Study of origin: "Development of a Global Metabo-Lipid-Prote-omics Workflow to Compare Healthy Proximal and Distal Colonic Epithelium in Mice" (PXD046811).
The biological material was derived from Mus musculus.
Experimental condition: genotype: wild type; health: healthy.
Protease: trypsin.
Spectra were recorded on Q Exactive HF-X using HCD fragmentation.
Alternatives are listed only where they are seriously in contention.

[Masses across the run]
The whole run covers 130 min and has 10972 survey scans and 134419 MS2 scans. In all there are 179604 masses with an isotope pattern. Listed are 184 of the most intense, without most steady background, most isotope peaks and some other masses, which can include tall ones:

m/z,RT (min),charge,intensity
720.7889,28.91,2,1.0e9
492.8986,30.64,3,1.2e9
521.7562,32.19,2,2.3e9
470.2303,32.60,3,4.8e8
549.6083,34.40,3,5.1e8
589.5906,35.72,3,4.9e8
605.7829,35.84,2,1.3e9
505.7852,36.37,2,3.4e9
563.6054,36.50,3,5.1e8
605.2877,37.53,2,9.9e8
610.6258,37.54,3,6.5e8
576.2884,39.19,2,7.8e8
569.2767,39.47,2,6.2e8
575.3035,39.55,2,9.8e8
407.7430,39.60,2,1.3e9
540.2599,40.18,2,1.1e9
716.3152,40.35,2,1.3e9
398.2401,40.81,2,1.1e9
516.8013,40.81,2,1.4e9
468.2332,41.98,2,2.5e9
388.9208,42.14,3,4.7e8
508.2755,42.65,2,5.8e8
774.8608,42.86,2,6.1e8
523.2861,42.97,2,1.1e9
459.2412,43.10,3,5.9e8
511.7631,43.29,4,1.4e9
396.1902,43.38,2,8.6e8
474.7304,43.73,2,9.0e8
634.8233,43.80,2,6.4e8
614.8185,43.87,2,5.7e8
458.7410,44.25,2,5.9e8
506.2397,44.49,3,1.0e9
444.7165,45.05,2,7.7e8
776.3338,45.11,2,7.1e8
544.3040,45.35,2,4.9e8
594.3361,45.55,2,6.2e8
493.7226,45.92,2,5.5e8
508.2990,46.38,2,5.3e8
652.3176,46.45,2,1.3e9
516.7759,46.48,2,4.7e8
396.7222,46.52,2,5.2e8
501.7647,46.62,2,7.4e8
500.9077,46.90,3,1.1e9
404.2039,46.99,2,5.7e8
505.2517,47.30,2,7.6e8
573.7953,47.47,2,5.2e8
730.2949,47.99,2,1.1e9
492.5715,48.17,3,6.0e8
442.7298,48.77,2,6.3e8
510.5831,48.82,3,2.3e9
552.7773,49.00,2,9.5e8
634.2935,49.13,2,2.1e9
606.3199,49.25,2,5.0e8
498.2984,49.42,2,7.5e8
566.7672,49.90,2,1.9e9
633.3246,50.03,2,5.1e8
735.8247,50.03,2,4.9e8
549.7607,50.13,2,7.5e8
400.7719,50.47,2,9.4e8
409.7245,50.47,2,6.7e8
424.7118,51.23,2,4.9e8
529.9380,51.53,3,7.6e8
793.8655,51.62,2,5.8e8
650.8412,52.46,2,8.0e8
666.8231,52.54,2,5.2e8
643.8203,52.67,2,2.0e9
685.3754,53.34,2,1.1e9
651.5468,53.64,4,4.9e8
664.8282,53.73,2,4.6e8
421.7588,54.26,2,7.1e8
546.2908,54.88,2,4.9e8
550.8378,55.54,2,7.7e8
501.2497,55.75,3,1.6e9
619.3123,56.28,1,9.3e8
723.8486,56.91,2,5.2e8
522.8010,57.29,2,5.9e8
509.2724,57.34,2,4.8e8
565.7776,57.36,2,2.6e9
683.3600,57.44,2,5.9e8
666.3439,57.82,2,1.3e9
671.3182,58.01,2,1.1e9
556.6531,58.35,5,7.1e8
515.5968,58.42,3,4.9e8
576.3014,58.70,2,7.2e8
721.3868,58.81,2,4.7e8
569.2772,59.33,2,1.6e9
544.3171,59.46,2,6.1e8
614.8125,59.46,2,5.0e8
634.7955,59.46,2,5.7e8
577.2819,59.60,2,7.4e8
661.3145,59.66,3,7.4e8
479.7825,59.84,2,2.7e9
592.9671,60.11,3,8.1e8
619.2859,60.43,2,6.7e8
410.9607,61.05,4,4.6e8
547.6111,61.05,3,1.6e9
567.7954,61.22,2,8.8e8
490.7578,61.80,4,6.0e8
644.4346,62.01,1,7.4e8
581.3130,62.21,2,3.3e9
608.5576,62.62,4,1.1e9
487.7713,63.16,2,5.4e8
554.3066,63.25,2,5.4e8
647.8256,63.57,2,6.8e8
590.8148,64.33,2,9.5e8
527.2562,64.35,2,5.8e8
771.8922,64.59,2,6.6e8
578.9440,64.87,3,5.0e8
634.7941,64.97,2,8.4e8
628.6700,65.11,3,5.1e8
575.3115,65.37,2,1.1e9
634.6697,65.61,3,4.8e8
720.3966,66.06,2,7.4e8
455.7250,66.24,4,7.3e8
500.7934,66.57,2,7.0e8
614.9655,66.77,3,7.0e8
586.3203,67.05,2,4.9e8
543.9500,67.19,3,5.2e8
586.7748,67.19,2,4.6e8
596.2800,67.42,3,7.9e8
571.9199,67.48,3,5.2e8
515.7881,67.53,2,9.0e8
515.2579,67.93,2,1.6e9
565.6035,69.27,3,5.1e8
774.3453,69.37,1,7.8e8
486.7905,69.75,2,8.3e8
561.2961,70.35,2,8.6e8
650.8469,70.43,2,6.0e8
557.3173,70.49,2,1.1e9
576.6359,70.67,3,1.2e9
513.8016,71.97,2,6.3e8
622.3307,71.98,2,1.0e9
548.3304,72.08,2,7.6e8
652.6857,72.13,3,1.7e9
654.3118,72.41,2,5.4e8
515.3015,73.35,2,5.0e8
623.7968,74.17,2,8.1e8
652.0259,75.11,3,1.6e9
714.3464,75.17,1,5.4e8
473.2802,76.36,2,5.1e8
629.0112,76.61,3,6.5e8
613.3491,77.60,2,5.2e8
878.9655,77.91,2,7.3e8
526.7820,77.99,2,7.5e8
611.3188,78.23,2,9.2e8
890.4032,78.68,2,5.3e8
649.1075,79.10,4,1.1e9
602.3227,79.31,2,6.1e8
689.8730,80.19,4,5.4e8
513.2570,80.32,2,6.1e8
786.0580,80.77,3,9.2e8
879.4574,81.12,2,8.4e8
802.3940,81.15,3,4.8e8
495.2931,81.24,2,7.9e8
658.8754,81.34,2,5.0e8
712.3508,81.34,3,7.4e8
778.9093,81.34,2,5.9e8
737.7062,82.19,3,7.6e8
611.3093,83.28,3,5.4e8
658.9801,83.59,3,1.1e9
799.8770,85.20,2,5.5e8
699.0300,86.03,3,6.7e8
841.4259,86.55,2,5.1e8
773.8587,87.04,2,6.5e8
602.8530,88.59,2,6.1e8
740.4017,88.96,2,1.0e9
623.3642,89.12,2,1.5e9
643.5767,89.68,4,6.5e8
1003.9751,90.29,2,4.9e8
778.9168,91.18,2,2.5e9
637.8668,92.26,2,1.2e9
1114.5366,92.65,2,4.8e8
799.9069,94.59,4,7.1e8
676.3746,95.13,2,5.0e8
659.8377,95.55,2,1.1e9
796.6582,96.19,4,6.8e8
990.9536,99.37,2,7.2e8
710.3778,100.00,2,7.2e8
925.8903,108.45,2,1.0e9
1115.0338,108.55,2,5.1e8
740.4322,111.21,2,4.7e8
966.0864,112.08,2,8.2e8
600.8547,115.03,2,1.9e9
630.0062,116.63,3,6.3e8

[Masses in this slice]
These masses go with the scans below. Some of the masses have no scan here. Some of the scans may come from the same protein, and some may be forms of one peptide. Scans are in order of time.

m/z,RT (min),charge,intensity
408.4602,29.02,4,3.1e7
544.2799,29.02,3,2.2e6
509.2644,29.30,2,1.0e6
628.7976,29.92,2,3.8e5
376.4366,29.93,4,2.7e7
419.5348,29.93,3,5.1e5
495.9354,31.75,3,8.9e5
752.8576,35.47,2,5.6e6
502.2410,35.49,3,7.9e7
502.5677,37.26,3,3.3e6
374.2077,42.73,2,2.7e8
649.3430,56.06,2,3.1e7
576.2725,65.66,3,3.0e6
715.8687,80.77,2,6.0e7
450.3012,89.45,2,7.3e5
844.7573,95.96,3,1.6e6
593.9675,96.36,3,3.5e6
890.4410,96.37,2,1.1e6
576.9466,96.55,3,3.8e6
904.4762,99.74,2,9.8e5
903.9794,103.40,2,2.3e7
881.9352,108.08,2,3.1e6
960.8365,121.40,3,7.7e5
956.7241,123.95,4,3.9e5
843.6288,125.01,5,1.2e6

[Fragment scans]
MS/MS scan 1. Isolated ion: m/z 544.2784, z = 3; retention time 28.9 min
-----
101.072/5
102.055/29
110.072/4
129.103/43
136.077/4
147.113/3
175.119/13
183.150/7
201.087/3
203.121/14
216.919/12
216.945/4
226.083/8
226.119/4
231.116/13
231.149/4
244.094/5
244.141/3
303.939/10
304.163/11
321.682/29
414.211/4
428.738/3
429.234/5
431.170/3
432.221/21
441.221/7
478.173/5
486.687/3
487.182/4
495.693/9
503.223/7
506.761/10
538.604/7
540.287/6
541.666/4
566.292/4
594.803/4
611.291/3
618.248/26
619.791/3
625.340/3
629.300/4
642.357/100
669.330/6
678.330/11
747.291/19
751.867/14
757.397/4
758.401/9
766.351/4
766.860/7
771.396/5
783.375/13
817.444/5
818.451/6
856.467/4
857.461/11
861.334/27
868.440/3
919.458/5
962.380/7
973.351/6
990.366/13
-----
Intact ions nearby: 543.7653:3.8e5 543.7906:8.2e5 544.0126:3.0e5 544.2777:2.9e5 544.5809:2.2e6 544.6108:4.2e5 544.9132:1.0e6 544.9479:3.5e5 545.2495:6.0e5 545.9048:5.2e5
Identified fragments:
102.06 E immonium
751.87 y12²⁺
175.12 y1
783.38 y6
678.33 y11²⁺
304.16 y2
506.76 y8²⁺
441.22 y3
538.60 precursor-NH3³⁺
669.33 y5
540.29 y4
766.35 y6-NH3
110.07 H immonium
619.79 y10-H2O²⁺
Possible sequences: {"KFVEDTKNEVHER": "99%"}
Source protein: Carbonyl reductase [NADPH] 3 (Cbr3, Q8K354)
Likely co-fragmented peptide: SRDSGDENEPIQER (3+), giving b2 244.14, y3 432.22, b5 503.22, b6 618.25, y5 642.36, b7 747.29, y6 771.40, b8 861.33

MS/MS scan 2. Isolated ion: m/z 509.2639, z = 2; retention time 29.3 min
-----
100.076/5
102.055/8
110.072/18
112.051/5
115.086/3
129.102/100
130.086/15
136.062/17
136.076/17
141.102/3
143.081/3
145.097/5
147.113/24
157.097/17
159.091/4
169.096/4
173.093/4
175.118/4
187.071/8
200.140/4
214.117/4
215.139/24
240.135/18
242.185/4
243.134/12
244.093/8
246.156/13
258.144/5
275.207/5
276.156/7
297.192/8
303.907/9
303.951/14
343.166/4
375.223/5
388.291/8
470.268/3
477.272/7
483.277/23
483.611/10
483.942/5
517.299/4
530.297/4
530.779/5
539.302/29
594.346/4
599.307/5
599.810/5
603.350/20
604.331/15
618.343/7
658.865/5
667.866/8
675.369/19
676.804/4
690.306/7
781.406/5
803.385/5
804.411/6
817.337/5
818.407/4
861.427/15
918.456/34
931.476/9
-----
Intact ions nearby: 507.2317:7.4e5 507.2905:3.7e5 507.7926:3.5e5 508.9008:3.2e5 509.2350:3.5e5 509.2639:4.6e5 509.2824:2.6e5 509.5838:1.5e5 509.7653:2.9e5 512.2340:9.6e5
Identified fragments:
129.10 a2
918.46 y10
147.11 y1
675.37 y7
157.10 b2
604.33 y6
861.43 y9
130.09 y1-NH3
102.06 E immonium
244.09 internal GGE
276.16 y2
804.41 y8
258.14 y2-H2O
375.22 y3
517.30 y5
343.17 b4
214.12 b3
Possible sequences: {"VGGEASAAVEK": "99%"}
Source protein: CDKN2AIP N-terminal-like protein (Cdkn2aipnl, Q9D211)

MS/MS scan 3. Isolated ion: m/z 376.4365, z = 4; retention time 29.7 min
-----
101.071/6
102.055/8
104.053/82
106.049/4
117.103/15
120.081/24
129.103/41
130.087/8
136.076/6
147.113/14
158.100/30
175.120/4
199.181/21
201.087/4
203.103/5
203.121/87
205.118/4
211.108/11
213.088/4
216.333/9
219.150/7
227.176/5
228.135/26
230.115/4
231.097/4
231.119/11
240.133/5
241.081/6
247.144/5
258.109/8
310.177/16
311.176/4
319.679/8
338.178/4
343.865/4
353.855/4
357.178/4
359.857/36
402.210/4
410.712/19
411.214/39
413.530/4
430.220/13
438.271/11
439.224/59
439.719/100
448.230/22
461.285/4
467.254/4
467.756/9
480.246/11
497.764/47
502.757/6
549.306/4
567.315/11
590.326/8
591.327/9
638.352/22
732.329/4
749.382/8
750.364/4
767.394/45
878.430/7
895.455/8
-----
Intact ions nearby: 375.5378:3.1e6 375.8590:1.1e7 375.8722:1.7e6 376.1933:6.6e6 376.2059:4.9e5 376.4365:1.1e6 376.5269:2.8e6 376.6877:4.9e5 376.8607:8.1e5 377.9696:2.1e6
Identified fragments:
497.76 y8-H2O²⁺
120.08 F immonium
102.06 E immonium
219.15 a2
247.14 b2
338.18 y8³⁺
175.12 y1
Possible sequences: {"FVEDTKNEVHER": "45%", "FGSC(cam)QQGVAATFTK at M+1": "10%", "none of these": "45%"}
More than one sequence is compatible with the scan.
Source protein: Carbonyl reductase [NADPH] 3 (Cbr3, Q8K354), if the peptide is right
Likely co-fragmented peptide: MVQEAEKYK (3+), giving y1 147.11, y2 310.18, y3 438.27, y4 567.32, y5 638.35, y6 767.39, y7 895.46

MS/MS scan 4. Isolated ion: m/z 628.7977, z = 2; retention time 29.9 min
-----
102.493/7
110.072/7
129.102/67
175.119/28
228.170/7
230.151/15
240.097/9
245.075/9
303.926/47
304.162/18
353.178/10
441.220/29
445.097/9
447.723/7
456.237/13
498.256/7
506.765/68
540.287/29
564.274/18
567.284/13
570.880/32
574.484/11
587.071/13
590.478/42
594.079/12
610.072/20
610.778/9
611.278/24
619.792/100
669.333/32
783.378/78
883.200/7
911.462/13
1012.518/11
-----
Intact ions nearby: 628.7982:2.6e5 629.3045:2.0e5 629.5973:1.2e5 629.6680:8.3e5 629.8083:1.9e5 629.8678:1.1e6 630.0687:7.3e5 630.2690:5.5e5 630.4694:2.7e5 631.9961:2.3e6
Against scan 1, the neutral mass is about 374.23 Da lighter. The peaks in common include scan 1's y1, y2, y3, y4, y5, y6 and y8²⁺.
Identified fragments:
619.79 precursor-H2O²⁺
783.38 y6
506.77 y8²⁺
669.33 y5
441.22 y3
540.29 y4
175.12 y1
304.16 y2
564.27 y9²⁺
230.15 internal TK
911.46 y7
456.24 y7²⁺
1012.52 y8
245.08 b2
498.26 y8-NH3²⁺
447.72 y7-NH3²⁺
110.07 H immonium
Possible sequences: {"EDTKNEVHER": "99%"}
Source protein: Carbonyl reductase [NADPH] 3 (Cbr3, Q8K354)

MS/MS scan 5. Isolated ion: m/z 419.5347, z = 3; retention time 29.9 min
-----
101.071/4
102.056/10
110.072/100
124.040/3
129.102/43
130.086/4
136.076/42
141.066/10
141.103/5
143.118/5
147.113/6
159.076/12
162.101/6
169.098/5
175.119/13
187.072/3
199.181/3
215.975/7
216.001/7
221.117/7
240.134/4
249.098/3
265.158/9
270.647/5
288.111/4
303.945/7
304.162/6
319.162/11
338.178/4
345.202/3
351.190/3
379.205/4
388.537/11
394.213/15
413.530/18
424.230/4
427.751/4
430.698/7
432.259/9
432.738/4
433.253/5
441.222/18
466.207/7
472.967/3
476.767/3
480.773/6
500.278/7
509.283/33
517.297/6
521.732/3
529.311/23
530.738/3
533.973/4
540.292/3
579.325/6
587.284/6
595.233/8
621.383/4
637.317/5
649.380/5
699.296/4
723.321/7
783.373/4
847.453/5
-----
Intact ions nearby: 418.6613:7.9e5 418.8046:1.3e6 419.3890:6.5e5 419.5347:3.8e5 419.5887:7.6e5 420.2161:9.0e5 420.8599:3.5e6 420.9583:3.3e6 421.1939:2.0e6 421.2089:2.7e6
The same neutral mass as scan 4, in a different charge state and at about the same time. The peaks in common include scan 4's y1, y2, y3, y4 and y6.
Identified fragments:
110.07 H immonium
441.22 y3
413.53 precursor-H2O³⁺
175.12 y1
102.06 a1
221.12 y3²⁺
304.16 y2
270.65 y4²⁺
783.37 y6
699.30 b6-H2O
338.18 y8³⁺
540.29 y4
Possible sequences: {"EDTKNEVHER": "65%", "none of these": "35%"}
Source protein: Carbonyl reductase [NADPH] 3 (Cbr3, Q8K354), if the peptide is right

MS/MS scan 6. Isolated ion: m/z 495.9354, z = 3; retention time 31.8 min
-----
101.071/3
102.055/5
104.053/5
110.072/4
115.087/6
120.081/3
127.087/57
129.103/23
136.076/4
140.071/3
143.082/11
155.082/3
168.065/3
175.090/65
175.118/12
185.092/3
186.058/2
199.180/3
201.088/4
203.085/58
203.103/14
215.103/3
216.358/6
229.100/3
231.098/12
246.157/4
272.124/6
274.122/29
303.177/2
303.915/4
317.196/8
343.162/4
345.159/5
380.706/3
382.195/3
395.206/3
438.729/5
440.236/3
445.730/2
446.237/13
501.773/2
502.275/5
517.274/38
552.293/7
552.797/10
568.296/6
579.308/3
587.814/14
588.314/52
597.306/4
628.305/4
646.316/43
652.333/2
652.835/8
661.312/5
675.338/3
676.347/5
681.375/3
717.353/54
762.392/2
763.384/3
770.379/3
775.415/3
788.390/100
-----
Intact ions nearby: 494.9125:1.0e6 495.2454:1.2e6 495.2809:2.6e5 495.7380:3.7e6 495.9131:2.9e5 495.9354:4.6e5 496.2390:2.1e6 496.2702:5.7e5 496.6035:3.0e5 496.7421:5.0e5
Identified fragments:
788.39 b7-NH3
446.24 y7-NH3²⁺
175.12 y1
568.30 y4
597.31 y10-NH3²⁺
110.07 H immonium
440.24 y3
120.08 F immonium
101.07 Q immonium
681.38 y5
303.18 y2
Possible sequences: {"FKQSSNLIQHQR": "90%"}
Source protein: Zinc finger protein 22 (Znf22, Q9ERU3)
Likely co-fragmented peptide: AMAAEAEAAR (2+), giving b2 203.09, y2 246.16, b3 274.12, b4 345.16, y5 517.27, y6 646.32, y7 717.35

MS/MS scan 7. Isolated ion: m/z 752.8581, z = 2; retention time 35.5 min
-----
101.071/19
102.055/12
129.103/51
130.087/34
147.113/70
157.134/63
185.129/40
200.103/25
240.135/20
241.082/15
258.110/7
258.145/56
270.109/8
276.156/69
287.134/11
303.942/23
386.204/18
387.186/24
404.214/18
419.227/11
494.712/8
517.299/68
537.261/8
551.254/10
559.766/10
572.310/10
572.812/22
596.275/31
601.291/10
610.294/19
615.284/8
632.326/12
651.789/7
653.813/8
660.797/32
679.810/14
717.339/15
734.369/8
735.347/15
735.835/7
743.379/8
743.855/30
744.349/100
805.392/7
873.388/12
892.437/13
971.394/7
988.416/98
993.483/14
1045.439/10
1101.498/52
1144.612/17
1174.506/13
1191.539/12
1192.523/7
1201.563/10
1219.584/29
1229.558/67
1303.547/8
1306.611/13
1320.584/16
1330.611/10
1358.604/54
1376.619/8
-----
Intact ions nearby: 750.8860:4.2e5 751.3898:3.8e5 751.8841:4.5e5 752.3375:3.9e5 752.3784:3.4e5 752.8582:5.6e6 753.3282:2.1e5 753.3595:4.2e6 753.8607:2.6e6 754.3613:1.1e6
Identified fragments:
744.35 b6
988.42 b8
147.11 y1
276.16 y2
517.30 y4
1229.56 b10
157.13 a2
258.15 y2-H2O
1358.60 b11
1101.50 b9
129.10 y1-H2O
185.13 b2
130.09 y1-NH3
660.80 y10²⁺
596.28 y9²⁺
743.86 precursor-H2O²⁺
387.19 y3-NH3
101.07 Q immonium
386.20 y3-H2O
404.21 y3
1320.58 y10
717.34 y11²⁺
679.81 b11²⁺
1174.51 y9-NH3
873.39 b7
1191.54 y9
632.33 y5
102.06 E immonium
1330.61 a11
1201.56 a10
551.25 b9²⁺
494.71 b8²⁺
615.28 b10²⁺
651.79 y10-H2O²⁺
258.11 internal QE
971.39 b8-NH3
Possible sequences: {"ALENC(cam)REDLQEK": "99%"}
Source protein: Carbonyl reductase [NADPH] 3 (Cbr3, Q8K354)
Likely co-fragmented peptide: QASPETSASLDGSQK (2+), giving b2 200.10, b3 287.13, y4 419.23, y7 734.37, y9 892.44, y10 993.48, y12 1219.58, y13 1306.61

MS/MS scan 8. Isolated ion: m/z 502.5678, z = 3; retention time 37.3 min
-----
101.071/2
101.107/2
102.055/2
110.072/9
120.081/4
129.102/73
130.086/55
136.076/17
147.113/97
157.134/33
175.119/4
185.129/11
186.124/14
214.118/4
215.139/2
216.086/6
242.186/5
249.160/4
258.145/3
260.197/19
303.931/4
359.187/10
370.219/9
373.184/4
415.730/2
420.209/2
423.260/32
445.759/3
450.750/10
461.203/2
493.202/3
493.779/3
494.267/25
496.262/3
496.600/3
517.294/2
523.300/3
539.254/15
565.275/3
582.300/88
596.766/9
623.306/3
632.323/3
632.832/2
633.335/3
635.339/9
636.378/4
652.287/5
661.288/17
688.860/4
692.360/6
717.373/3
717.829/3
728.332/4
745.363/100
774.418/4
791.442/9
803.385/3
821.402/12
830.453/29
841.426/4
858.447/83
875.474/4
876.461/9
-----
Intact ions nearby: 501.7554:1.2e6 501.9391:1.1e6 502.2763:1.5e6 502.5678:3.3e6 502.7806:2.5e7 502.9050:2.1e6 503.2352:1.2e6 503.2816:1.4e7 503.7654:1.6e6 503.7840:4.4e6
Against scan 7, the neutral mass is about 0.98 Da heavier. The peaks in common include scan 7's b2, y1, y4 and y5. Moved by the same mass, divided by the ion's charge: scan 7's y9²⁺ to 596.77, y10²⁺ to 661.29, y11²⁺ to 717.83.
Identified fragments:
147.11 y1
129.10 y1-H2O
130.09 y1-NH3
157.13 a2
661.29 y10²⁺
539.25 y8²⁺
185.13 b2
596.77 y9²⁺
652.29 y10-H2O²⁺
632.32 y5
258.15 y2-H2O
717.83 y11²⁺
101.11 K immonium
517.29 y4
102.06 E immonium
101.07 Q immonium
Possible sequences: {"ALEN(deam)C(cam)REDLQEK": "99%"}
Source protein: Carbonyl reductase [NADPH] 3 (Cbr3, Q8K354)

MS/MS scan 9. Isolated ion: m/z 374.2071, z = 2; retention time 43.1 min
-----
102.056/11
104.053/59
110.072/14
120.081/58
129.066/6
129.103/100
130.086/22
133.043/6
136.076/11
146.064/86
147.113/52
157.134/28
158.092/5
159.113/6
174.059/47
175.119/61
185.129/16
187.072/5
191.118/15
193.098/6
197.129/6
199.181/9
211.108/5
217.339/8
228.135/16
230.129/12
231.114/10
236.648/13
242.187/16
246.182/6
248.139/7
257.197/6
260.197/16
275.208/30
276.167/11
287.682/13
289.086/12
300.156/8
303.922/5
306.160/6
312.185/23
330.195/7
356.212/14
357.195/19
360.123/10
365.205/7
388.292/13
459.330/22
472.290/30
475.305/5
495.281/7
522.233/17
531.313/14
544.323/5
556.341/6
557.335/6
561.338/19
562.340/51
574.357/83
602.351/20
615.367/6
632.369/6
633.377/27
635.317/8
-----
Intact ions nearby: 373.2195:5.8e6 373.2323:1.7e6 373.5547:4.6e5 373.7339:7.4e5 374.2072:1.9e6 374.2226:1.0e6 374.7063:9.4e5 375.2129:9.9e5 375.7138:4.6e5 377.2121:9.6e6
Identified fragments:
129.10 y1-H2O
104.05 M immonium
147.11 y1
130.09 y1-NH3
561.34 y5
260.20 y2
242.19 y2-H2O
365.21 precursor-H2O²⁺
187.07 b2
544.32 y5-NH3
Possible sequences: {"DAVAMLK": "60%", "GGEDKLK at M+1": "5%", "none of these": "35%"}
More than one sequence is compatible with the scan.
Source protein: Lysine-specific demethylase 3A (Kdm3a, Q6PCM1), if the peptide is right

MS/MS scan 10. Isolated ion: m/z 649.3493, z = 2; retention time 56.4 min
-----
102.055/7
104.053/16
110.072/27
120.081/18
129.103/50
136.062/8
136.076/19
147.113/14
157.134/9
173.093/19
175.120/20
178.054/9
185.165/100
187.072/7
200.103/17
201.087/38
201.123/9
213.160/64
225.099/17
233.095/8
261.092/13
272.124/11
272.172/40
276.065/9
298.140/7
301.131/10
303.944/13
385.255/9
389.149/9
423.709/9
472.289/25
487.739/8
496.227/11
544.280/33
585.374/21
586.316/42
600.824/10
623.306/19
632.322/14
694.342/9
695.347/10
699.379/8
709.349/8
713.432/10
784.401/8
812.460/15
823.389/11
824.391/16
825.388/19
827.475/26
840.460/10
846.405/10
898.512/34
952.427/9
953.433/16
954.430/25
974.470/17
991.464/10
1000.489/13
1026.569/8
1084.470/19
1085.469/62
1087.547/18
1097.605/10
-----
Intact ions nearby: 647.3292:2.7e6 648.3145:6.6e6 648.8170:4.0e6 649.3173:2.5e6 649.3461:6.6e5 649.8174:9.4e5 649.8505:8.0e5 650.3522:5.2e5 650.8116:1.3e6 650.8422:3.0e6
Identified fragments:
272.17 y2
201.09 b2
898.51 y8
827.48 y7
472.29 y4
585.37 y5
175.12 y1
173.09 a2
272.12 b3
1097.61 y10
713.43 y6
385.26 y3
1026.57 y9
102.06 E immonium
Possible sequences: {"AEAQANQISLPR": "99%"}
Source protein: COMM domain-containing protein 9 (Commd9, Q8K2Q0)

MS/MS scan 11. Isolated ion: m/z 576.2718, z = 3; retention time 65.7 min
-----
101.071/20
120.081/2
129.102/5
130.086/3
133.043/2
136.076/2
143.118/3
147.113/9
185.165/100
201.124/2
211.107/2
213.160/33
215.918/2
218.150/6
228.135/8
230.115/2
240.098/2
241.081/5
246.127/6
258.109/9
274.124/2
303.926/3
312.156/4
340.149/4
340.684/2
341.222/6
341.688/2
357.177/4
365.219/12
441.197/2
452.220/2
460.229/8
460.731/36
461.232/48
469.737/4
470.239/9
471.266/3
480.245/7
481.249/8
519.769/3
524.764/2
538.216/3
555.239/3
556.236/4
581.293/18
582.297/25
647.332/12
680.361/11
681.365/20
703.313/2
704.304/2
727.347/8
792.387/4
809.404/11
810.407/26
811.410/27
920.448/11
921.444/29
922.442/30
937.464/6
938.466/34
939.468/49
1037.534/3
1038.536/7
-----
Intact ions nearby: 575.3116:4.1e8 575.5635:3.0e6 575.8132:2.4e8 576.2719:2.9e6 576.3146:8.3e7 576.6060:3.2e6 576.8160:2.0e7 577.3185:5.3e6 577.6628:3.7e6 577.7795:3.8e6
Identified fragments:
582.30 y5-NH3
365.22 y3
147.11 y1
218.15 y2
129.10 y1-H2O
130.09 y1-NH3
136.08 Y immonium
120.08 F immonium
201.12 b2
Possible sequences: {"TVYPSNYSSEFSFAK": "90%"}
Source protein: Vomeronasal 2, receptor 72 (Vmn2r72, D3Z4N8)
Likely co-fragmented peptide: LVQEVTDFAK (2+), giving b2 213.16, y4 480.25, y5 581.29, y6 680.36, y7 809.40, y8 937.46

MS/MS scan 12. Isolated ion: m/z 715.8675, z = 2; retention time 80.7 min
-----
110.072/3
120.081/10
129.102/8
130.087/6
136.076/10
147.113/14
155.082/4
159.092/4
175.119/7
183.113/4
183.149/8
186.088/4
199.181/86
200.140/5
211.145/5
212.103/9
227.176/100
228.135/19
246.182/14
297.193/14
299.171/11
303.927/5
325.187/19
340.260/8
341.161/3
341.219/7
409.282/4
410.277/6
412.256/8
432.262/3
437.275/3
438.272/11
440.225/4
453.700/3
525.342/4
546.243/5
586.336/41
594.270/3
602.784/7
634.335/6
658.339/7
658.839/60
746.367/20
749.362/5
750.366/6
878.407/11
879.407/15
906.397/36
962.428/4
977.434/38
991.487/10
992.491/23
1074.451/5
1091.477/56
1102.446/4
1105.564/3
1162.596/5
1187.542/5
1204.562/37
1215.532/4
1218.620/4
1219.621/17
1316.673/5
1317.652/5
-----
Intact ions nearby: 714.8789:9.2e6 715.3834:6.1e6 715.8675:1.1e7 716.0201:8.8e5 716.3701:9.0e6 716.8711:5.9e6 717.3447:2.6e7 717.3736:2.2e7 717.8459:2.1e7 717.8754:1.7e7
Identified fragments:
227.18 b2
199.18 a2
1091.48 y9
586.34 y5
977.43 y8
1204.56 y10
906.40 y7
746.37 y6
228.14 internal LN
147.11 y1
246.18 y2
299.17 internal LNA
412.26 internal LLNA
340.26 b3
129.10 y1-H2O
341.22 internal LLN
602.78 y10²⁺
130.09 y1-NH3
1074.45 y9-NH3
1187.54 y10-NH3
546.24 y9²⁺
1317.65 y11
200.14 internal LN-CO
525.34 b5
155.08 internal PG
159.09 W immonium
186.09 internal NA
594.27 y10-NH3²⁺
432.26 y3
341.16 internal PGW
453.70 y7²⁺
437.28 b4-NH3
Possible sequences: {"ILLNAC(cam)C(cam)PGWVK": "99%"}
Source protein: Carbonyl reductase [NADPH] 3 (Cbr3, Q8K354)

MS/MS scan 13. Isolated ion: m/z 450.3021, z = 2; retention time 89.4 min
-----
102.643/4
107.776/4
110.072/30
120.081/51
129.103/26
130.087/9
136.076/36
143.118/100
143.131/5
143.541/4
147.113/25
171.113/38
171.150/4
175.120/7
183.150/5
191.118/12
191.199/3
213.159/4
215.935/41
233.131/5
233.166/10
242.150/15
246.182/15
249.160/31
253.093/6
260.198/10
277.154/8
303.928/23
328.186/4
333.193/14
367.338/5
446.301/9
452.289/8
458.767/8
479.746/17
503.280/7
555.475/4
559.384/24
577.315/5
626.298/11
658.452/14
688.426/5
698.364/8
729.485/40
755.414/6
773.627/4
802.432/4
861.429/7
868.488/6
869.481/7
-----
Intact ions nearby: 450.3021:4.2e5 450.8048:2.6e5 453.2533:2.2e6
Identified fragments:
143.12 a2
729.49 y7
171.11 b2
129.10 y1-H2O
147.11 y1
559.38 y5
242.15 b3
658.45 y6
260.20 y2
446.30 y4
130.09 y1-NH3
Possible sequences: {"GLAVLSVIK": "99%"}
Source protein: SH3 domain-containing YSC84-like protein 1 (Sh3yl1, O08641)

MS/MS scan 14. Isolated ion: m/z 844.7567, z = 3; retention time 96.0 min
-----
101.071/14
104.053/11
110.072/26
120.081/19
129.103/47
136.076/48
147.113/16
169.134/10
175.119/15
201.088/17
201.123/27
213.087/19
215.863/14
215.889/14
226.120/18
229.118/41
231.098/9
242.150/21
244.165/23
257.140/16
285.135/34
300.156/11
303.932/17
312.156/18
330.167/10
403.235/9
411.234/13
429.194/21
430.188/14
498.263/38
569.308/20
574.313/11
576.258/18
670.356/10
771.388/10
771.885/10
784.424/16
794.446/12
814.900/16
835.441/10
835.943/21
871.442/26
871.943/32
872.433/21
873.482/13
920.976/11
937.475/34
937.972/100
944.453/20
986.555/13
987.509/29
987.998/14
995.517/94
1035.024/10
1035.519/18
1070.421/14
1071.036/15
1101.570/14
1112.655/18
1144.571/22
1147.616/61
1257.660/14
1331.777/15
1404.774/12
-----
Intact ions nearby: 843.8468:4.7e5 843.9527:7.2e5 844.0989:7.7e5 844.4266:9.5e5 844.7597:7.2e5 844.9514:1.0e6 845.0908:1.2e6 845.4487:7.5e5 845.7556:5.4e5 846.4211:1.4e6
Identified fragments:
995.52 y9
136.08 Y immonium
129.10 y1-H2O
498.26 y9²⁺
110.07 H immonium
569.31 y5
147.11 y1
101.07 Q immonium
1070.42 b9
104.05 M immonium
670.36 y6
Possible sequences: {"ATMQTYC(cam)DVILQIPEVTPHSTK": "60%", "none of these": "40%"}
Source protein: Conserved oligomeric Golgi complex subunit 7 (Cog7, Q3UM29), if the peptide is right

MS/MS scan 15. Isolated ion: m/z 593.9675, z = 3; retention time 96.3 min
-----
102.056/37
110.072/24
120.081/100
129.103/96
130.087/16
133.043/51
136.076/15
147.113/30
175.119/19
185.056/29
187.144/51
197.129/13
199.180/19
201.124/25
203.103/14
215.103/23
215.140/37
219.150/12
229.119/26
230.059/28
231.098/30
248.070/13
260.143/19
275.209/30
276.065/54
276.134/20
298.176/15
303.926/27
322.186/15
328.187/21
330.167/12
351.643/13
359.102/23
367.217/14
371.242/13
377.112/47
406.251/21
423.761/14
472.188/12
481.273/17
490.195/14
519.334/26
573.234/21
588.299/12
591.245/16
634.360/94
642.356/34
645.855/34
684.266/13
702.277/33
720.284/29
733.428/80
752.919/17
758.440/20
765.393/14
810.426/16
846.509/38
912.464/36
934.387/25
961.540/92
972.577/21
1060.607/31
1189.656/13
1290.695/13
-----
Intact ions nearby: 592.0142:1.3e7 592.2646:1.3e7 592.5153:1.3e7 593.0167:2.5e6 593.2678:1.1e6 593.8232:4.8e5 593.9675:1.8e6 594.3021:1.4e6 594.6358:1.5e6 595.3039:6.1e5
Identified fragments:
129.10 y1-H2O
634.36 y5
961.54 y8
733.43 y6
276.07 b2
187.14 internal TL-CO
133.04 a1
377.11 b3
846.51 y7
102.06 E immonium
215.14 internal TL
645.86 y11²⁺
702.28 b6-H2O
1060.61 y9
231.10 internal TE
275.21 y2
147.11 y1
720.28 b6
229.12 internal EV
519.33 y4
934.39 b8
201.12 internal EV-CO
215.10 internal VD
359.10 b3-H2O
328.19 internal VDL
573.23 b5-H2O
406.25 y3
260.14 internal MK
481.27 y8²⁺
752.92 y13²⁺
810.43 y14²⁺
130.09 y1-NH3
591.25 b5
490.20 b4
423.76 y7²⁺
203.10 internal TE-CO
367.22 y6²⁺
1189.66 y10
1290.70 y11
197.13 internal TL-H2O
248.07 a2
588.30 precursor-NH3³⁺
472.19 b4-H2O
330.17 internal DTL
Possible sequences: {"C(cam)DTLTEVDLVDLMKK": "99%"}
Source protein: Carbonyl reductase [NADPH] 3 (Cbr3, Q8K354)

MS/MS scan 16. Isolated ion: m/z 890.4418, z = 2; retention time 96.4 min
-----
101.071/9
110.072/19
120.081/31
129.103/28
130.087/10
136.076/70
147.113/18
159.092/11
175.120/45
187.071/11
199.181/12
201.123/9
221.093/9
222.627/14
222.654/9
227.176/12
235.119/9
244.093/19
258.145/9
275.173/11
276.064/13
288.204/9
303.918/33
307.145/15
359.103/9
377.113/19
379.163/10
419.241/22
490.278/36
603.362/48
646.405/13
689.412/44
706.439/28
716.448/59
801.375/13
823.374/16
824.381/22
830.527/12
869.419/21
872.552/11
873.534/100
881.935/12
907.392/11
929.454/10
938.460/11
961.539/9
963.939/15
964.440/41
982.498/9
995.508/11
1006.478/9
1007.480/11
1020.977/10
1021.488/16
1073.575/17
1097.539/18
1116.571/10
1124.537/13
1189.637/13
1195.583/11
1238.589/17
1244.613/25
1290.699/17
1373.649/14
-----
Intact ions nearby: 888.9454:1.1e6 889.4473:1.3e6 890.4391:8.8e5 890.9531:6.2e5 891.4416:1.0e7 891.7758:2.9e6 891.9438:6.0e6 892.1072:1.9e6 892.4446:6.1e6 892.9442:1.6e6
Same neutral mass as scan 15, at another charge and at about the same time. The peaks in common include scan 15's b2, b3, y1, y8 and y11.
Identified fragments:
129.10 y1-H2O
377.11 b3
147.11 y1
1290.70 y11
276.06 b2
881.94 precursor-NH3²⁺
130.09 y1-NH3
359.10 b3-H2O
961.54 y8
Possible sequences: {"C(cam)DTLTEVDLVDLMKK": "90%"}
Source protein: Carbonyl reductase [NADPH] 3 (Cbr3, Q8K354)

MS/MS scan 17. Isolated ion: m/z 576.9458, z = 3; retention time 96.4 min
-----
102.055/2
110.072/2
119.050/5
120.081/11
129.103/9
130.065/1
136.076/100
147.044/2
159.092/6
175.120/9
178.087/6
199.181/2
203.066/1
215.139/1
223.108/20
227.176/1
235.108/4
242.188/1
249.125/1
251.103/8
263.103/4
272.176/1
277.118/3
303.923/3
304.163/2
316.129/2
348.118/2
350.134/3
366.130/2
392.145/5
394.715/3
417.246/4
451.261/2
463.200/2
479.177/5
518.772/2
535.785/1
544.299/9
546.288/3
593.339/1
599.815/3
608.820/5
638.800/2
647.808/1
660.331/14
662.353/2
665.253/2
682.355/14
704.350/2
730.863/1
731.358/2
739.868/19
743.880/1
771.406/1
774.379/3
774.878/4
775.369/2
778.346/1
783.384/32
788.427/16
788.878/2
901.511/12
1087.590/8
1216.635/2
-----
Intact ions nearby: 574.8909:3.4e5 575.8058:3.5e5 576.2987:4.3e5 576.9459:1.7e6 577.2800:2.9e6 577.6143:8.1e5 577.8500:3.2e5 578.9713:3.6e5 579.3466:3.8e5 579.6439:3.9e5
Identified fragments:
136.08 Y immonium
783.38 y12²⁺
223.11 a2
739.87 y11²⁺
788.43 y6
682.36 y10²⁺
660.33 y5
901.51 y7
120.08 F immonium
544.30 y8²⁺
175.12 y1
251.10 b2
1087.59 y8
159.09 W immonium
608.82 y9²⁺
392.15 internal DFE
479.18 internal SDFE
235.11 internal DF-CO
417.25 y3
774.88 y12-NH3²⁺
263.10 internal DF
546.29 y4
599.82 y9-H2O²⁺
277.12 internal FE
394.72 y6²⁺
350.13 internal SDF
774.38 y12-H2O²⁺
1216.64 y9
463.20 internal FEW
304.16 y2
348.12 b3-H2O
731.36 y11-NH3²⁺
451.26 y7²⁺
366.13 b3
316.13 internal EW
102.06 E immonium
730.86 y11-H2O²⁺
242.19 internal LK
203.07 internal SD
771.41 y6-NH3
535.79 y8-NH3²⁺
249.13 internal FE-CO
Possible sequences: {"YSDFEWLKNELER": "99%"}
Source protein: Sorting nexin-12 (Snx12, O70493)

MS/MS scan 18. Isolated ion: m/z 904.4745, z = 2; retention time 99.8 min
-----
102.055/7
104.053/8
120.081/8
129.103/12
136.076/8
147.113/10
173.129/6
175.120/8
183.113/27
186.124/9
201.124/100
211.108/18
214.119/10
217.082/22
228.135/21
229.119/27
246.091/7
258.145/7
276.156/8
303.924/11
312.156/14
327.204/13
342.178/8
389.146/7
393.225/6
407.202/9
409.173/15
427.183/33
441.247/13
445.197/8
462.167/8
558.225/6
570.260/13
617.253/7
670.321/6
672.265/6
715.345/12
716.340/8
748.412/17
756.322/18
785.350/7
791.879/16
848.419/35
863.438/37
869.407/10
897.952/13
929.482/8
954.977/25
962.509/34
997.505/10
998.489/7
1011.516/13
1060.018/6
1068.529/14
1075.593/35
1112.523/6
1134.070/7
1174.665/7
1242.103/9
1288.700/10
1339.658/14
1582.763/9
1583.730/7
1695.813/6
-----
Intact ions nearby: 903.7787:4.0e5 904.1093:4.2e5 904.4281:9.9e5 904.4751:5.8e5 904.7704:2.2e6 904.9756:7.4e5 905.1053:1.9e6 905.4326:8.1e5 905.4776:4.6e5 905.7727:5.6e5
Identified fragments:
863.44 y8
1075.59 y10
962.51 y9
228.14 internal GGL
748.41 y7
327.20 internal LNV
715.35 b7-H2O
1288.70 y12
342.18 internal GGLN
120.08 F immonium
136.08 Y immonium
175.12 y1
1174.67 y11
617.25 b6-NH3
389.15 b4-H2O
102.06 a1
393.23 y3
Possible sequences: {"EYGGLNVLVN(deam)NAGIAFR": "98%"}
Source protein: Carbonyl reductase [NADPH] 3 (Cbr3, Q8K354)

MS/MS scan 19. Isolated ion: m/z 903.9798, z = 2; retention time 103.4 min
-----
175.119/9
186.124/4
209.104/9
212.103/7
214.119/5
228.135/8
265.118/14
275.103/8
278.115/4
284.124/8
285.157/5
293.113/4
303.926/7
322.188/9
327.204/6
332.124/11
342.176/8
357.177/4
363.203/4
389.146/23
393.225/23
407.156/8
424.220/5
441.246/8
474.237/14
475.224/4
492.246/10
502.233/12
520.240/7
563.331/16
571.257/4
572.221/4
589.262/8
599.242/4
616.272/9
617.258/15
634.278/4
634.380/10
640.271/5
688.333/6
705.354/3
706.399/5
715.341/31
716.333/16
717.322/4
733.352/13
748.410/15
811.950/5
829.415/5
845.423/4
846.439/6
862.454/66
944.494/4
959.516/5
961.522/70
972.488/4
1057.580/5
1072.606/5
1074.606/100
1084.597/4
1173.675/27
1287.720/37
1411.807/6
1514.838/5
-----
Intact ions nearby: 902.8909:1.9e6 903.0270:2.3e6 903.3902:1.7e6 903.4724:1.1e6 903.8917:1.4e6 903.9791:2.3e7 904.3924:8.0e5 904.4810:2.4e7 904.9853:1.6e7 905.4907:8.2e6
Relative to scan 18, the neutral mass is about 0.99 Da lighter. Recurring here: that scan's y1, y3 and y7. Moved by the same mass: that scan's y8 to 862.45, y9 to 961.52, y10 to 1074.61, y11 to 1173.68, y12 to 1287.72.
Identified fragments:
1074.61 y10
961.52 y9
862.45 y8
1287.72 y12
715.34 b7-H2O
1173.68 y11
393.23 y3
389.15 b4-H2O
563.33 y5
617.26 b6-NH3
748.41 y7
265.12 a2
733.35 b7
502.23 b5-H2O
332.12 b3-H2O
492.25 a5
616.27 b6-H2O
175.12 y1
322.19 y2
228.14 internal LN
441.25 internal LVNN
275.10 b2-H2O
407.16 b4
342.18 internal GGLN
520.24 b5
846.44 b8
327.20 internal LNV
214.12 internal NV
829.42 b8-NH3
285.16 internal GLN
1057.58 y10-NH3
1514.84 y15
944.49 y9-NH3
186.12 internal NV-CO
634.28 b6
845.42 y8-NH3
293.11 b2
278.12 internal YGG
705.35 a7
Possible sequences: {"EYGGLNVLVNNAGIAFR": "99%"}
Source protein: Carbonyl reductase [NADPH] 3 (Cbr3, Q8K354)

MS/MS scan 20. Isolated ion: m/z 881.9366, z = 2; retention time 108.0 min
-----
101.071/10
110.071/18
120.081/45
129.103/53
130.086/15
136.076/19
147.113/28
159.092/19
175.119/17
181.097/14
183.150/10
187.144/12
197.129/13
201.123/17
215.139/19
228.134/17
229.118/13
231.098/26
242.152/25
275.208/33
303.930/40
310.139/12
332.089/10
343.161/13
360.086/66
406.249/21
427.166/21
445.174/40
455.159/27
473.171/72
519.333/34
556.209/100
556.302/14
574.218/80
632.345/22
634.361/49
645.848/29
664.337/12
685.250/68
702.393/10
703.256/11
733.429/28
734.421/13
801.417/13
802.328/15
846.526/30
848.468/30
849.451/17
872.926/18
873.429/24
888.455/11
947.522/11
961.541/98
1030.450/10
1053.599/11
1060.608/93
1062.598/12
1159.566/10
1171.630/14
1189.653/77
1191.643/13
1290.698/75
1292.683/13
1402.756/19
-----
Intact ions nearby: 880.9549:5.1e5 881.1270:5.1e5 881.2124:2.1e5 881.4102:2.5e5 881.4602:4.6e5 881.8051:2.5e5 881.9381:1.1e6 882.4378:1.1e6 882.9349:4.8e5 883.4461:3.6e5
Compared with scan 16, the neutral mass is about 17.01 Da lighter. The peaks in common include that scan's y1, y8 and y11.
Identified fragments:
556.21 b5-H2O
961.54 y8
1060.61 y9
574.22 b5
1189.65 y10
1290.70 y11
473.17 b4
685.25 b6-H2O
360.09 b3
129.10 y1-H2O
634.36 y5
445.17 a4
519.33 y4
275.21 y2
645.85 y11²⁺
147.11 y1
733.43 y6
455.16 b4-H2O
231.10 internal TE
873.43 precursor-NH3²⁺
406.25 y3
215.14 internal TL
872.93 precursor-H2O²⁺
201.12 internal EV-CO
130.09 y1-NH3
802.33 b7
1171.63 y10-H2O
229.12 internal EV
197.13 internal TL-H2O
187.14 internal TL-CO
703.26 b6
332.09 a3
702.39 y12²⁺
1030.45 b9
Possible sequences: {"C(pyrocam)DTLTEVDLVDLMKK": "70%", "none of these": "30%"}
Source protein: Carbonyl reductase [NADPH] 3 (Cbr3, Q8K354), if the peptide is right

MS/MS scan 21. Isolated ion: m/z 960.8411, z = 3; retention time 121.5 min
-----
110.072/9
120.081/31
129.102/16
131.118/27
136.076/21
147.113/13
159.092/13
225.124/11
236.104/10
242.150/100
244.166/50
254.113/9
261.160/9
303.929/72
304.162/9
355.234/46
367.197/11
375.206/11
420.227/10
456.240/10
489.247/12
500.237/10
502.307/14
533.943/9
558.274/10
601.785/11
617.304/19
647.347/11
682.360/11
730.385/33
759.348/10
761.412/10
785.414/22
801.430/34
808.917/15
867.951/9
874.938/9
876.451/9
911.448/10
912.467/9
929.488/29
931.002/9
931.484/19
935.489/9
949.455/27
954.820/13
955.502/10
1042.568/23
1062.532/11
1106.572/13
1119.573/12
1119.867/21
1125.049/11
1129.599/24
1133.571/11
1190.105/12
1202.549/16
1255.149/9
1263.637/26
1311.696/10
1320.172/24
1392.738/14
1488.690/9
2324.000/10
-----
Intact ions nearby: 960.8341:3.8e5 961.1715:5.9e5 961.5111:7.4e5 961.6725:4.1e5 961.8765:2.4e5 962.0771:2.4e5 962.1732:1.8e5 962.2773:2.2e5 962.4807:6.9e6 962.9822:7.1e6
Identified fragments:
242.15 b2
244.17 y2
355.23 b3
801.43 y7
730.39 y6
120.08 F immonium
929.49 y8
1263.64 y22²⁺
1129.60 y10
1320.17 y23²⁺
1042.57 y9
785.41 y14-H2O²⁺
617.30 y5
129.10 y1-H2O
502.31 b4
1392.74 b12
147.11 y1
954.82 precursor-H2O³⁺
1190.11 y21²⁺
489.25 y4
375.21 y3
647.35 b11²⁺
1133.57 y20²⁺
225.12 b2-NH3
1125.05 y20-NH3²⁺
911.45 b16-NH3²⁺
761.41 b13²⁺
261.16 internal LF
110.07 H immonium
867.95 b15-NH3²⁺
912.47 y8-NH3
876.45 b15²⁺
Possible sequences: {"LQLFIQEVNHAVEETSLQALQNMPK": "99%"}
Source protein: Conserved oligomeric Golgi complex subunit 7 (Cog7, Q3UM29)

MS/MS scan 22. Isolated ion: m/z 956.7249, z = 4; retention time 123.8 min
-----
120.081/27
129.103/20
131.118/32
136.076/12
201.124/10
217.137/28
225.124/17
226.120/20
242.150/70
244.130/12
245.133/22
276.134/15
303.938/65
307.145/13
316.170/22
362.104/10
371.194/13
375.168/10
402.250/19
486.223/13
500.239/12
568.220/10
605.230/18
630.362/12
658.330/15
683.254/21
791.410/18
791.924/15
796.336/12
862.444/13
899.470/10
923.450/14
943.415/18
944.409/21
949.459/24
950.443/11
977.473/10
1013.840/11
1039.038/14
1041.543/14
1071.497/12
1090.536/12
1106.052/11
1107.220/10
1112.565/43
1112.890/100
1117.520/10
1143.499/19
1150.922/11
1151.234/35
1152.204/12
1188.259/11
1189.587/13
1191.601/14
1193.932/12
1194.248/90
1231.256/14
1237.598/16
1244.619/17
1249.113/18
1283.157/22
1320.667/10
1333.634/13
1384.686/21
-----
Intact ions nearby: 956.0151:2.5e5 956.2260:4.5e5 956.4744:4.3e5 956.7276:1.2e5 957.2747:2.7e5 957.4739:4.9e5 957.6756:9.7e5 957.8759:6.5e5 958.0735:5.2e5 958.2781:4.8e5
Identified fragments:
1112.89 y31³⁺+i
242.15 b2
1112.57 y31³⁺
402.25 y4
943.42 b8
225.12 b2-NH3
1191.60 y11
371.19 b3
486.22 b4
862.44 y8
1193.93 y33³⁺
630.36 y6
1090.54 y10
500.24 y5-NH3
1320.67 y12
977.47 y9
Possible sequences: {"IQEDPSLC(cam)GEKPSISAVTMELSKETLDTMLDGLGR at M+3": "90%"}
Source protein: COMM domain-containing protein 9 (Commd9, Q8K2Q0)

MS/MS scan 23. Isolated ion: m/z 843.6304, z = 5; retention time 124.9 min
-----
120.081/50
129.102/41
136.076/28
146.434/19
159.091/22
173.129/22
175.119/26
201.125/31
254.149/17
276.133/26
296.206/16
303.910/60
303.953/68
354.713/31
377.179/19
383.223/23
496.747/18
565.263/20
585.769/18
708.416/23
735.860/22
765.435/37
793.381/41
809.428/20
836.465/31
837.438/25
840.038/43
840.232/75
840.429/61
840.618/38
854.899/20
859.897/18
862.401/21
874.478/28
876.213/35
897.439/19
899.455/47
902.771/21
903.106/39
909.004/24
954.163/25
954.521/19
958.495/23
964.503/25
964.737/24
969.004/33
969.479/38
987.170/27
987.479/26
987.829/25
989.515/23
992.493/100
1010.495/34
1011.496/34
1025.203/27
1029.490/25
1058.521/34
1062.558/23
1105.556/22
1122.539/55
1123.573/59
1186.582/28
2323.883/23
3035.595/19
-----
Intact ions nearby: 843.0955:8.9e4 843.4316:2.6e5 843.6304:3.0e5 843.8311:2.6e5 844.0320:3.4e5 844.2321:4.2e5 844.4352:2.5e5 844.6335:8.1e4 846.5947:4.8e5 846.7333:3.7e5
Identified fragments: none made
Possible sequences: no reliable match

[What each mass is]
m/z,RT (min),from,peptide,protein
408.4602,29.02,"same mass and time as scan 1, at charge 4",KFVEDTKNEVHER,Cbr3
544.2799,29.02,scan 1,KFVEDTKNEVHER,Cbr3
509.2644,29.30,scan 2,VGGEASAAVEK,Cdkn2aipnl
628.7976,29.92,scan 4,EDTKNEVHER,Cbr3
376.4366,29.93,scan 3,FVEDTKNEVHER (only a guess),"Cbr3, if the peptide is right"
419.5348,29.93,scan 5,EDTKNEVHER (uncertain),"Cbr3, if the peptide is right"
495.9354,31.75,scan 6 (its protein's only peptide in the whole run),FKQSSNLIQHQR,Znf22 (rests on one peptide)
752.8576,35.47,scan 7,ALENC(cam)REDLQEK,Cbr3
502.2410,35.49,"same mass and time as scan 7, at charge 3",ALENC(cam)REDLQEK,Cbr3
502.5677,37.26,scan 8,ALEN(deam)C(cam)REDLQEK,Cbr3
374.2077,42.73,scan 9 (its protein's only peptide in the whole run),DAVAMLK (uncertain),"Kdm3a, if the peptide is right (rests on one peptide)"
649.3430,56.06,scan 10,AEAQANQISLPR,Commd9
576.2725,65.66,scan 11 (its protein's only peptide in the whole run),TVYPSNYSSEFSFAK,Vmn2r72 (rests on one peptide)
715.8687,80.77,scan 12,ILLNAC(cam)C(cam)PGWVK,Cbr3
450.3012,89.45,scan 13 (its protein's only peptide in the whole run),GLAVLSVIK,Sh3yl1 (rests on one peptide)
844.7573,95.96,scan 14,ATMQTYC(cam)DVILQIPEVTPHSTK (uncertain),"Cog7, if the peptide is right"
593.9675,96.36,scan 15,C(cam)DTLTEVDLVDLMKK,Cbr3
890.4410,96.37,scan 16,C(cam)DTLTEVDLVDLMKK,Cbr3
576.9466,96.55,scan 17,YSDFEWLKNELER,Snx12
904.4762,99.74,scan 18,EYGGLNVLVN(deam)NAGIAFR,Cbr3
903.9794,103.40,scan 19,EYGGLNVLVNNAGIAFR,Cbr3
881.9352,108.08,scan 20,C(pyrocam)DTLTEVDLVDLMKK (uncertain),"Cbr3, if the peptide is right"
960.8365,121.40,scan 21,LQLFIQEVNHAVEETSLQALQNMPK,Cog7
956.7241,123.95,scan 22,IQEDPSLC(cam)GEKPSISAVTMELSKETLDTMLDGLGR at M+3,Commd9
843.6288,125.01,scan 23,unknown,-

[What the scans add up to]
- Scans 1, 4, 7, 8, 12, 15, 16, 18 and 19: 6 peptides of Carbonyl reductase [NADPH] 3 (Cbr3, Q8K354). These scans cover residues 80-96, 146-157, 160-186 and 221-232 of its 277 residues. Scans 3, 5 and 20 may belong here too.
- Scans 10 and 22: 2 peptides of COMM domain-containing protein 9 (Commd9, Q8K2Q0). These scans cover residues 111-122 and 153-187 of its 198 residues.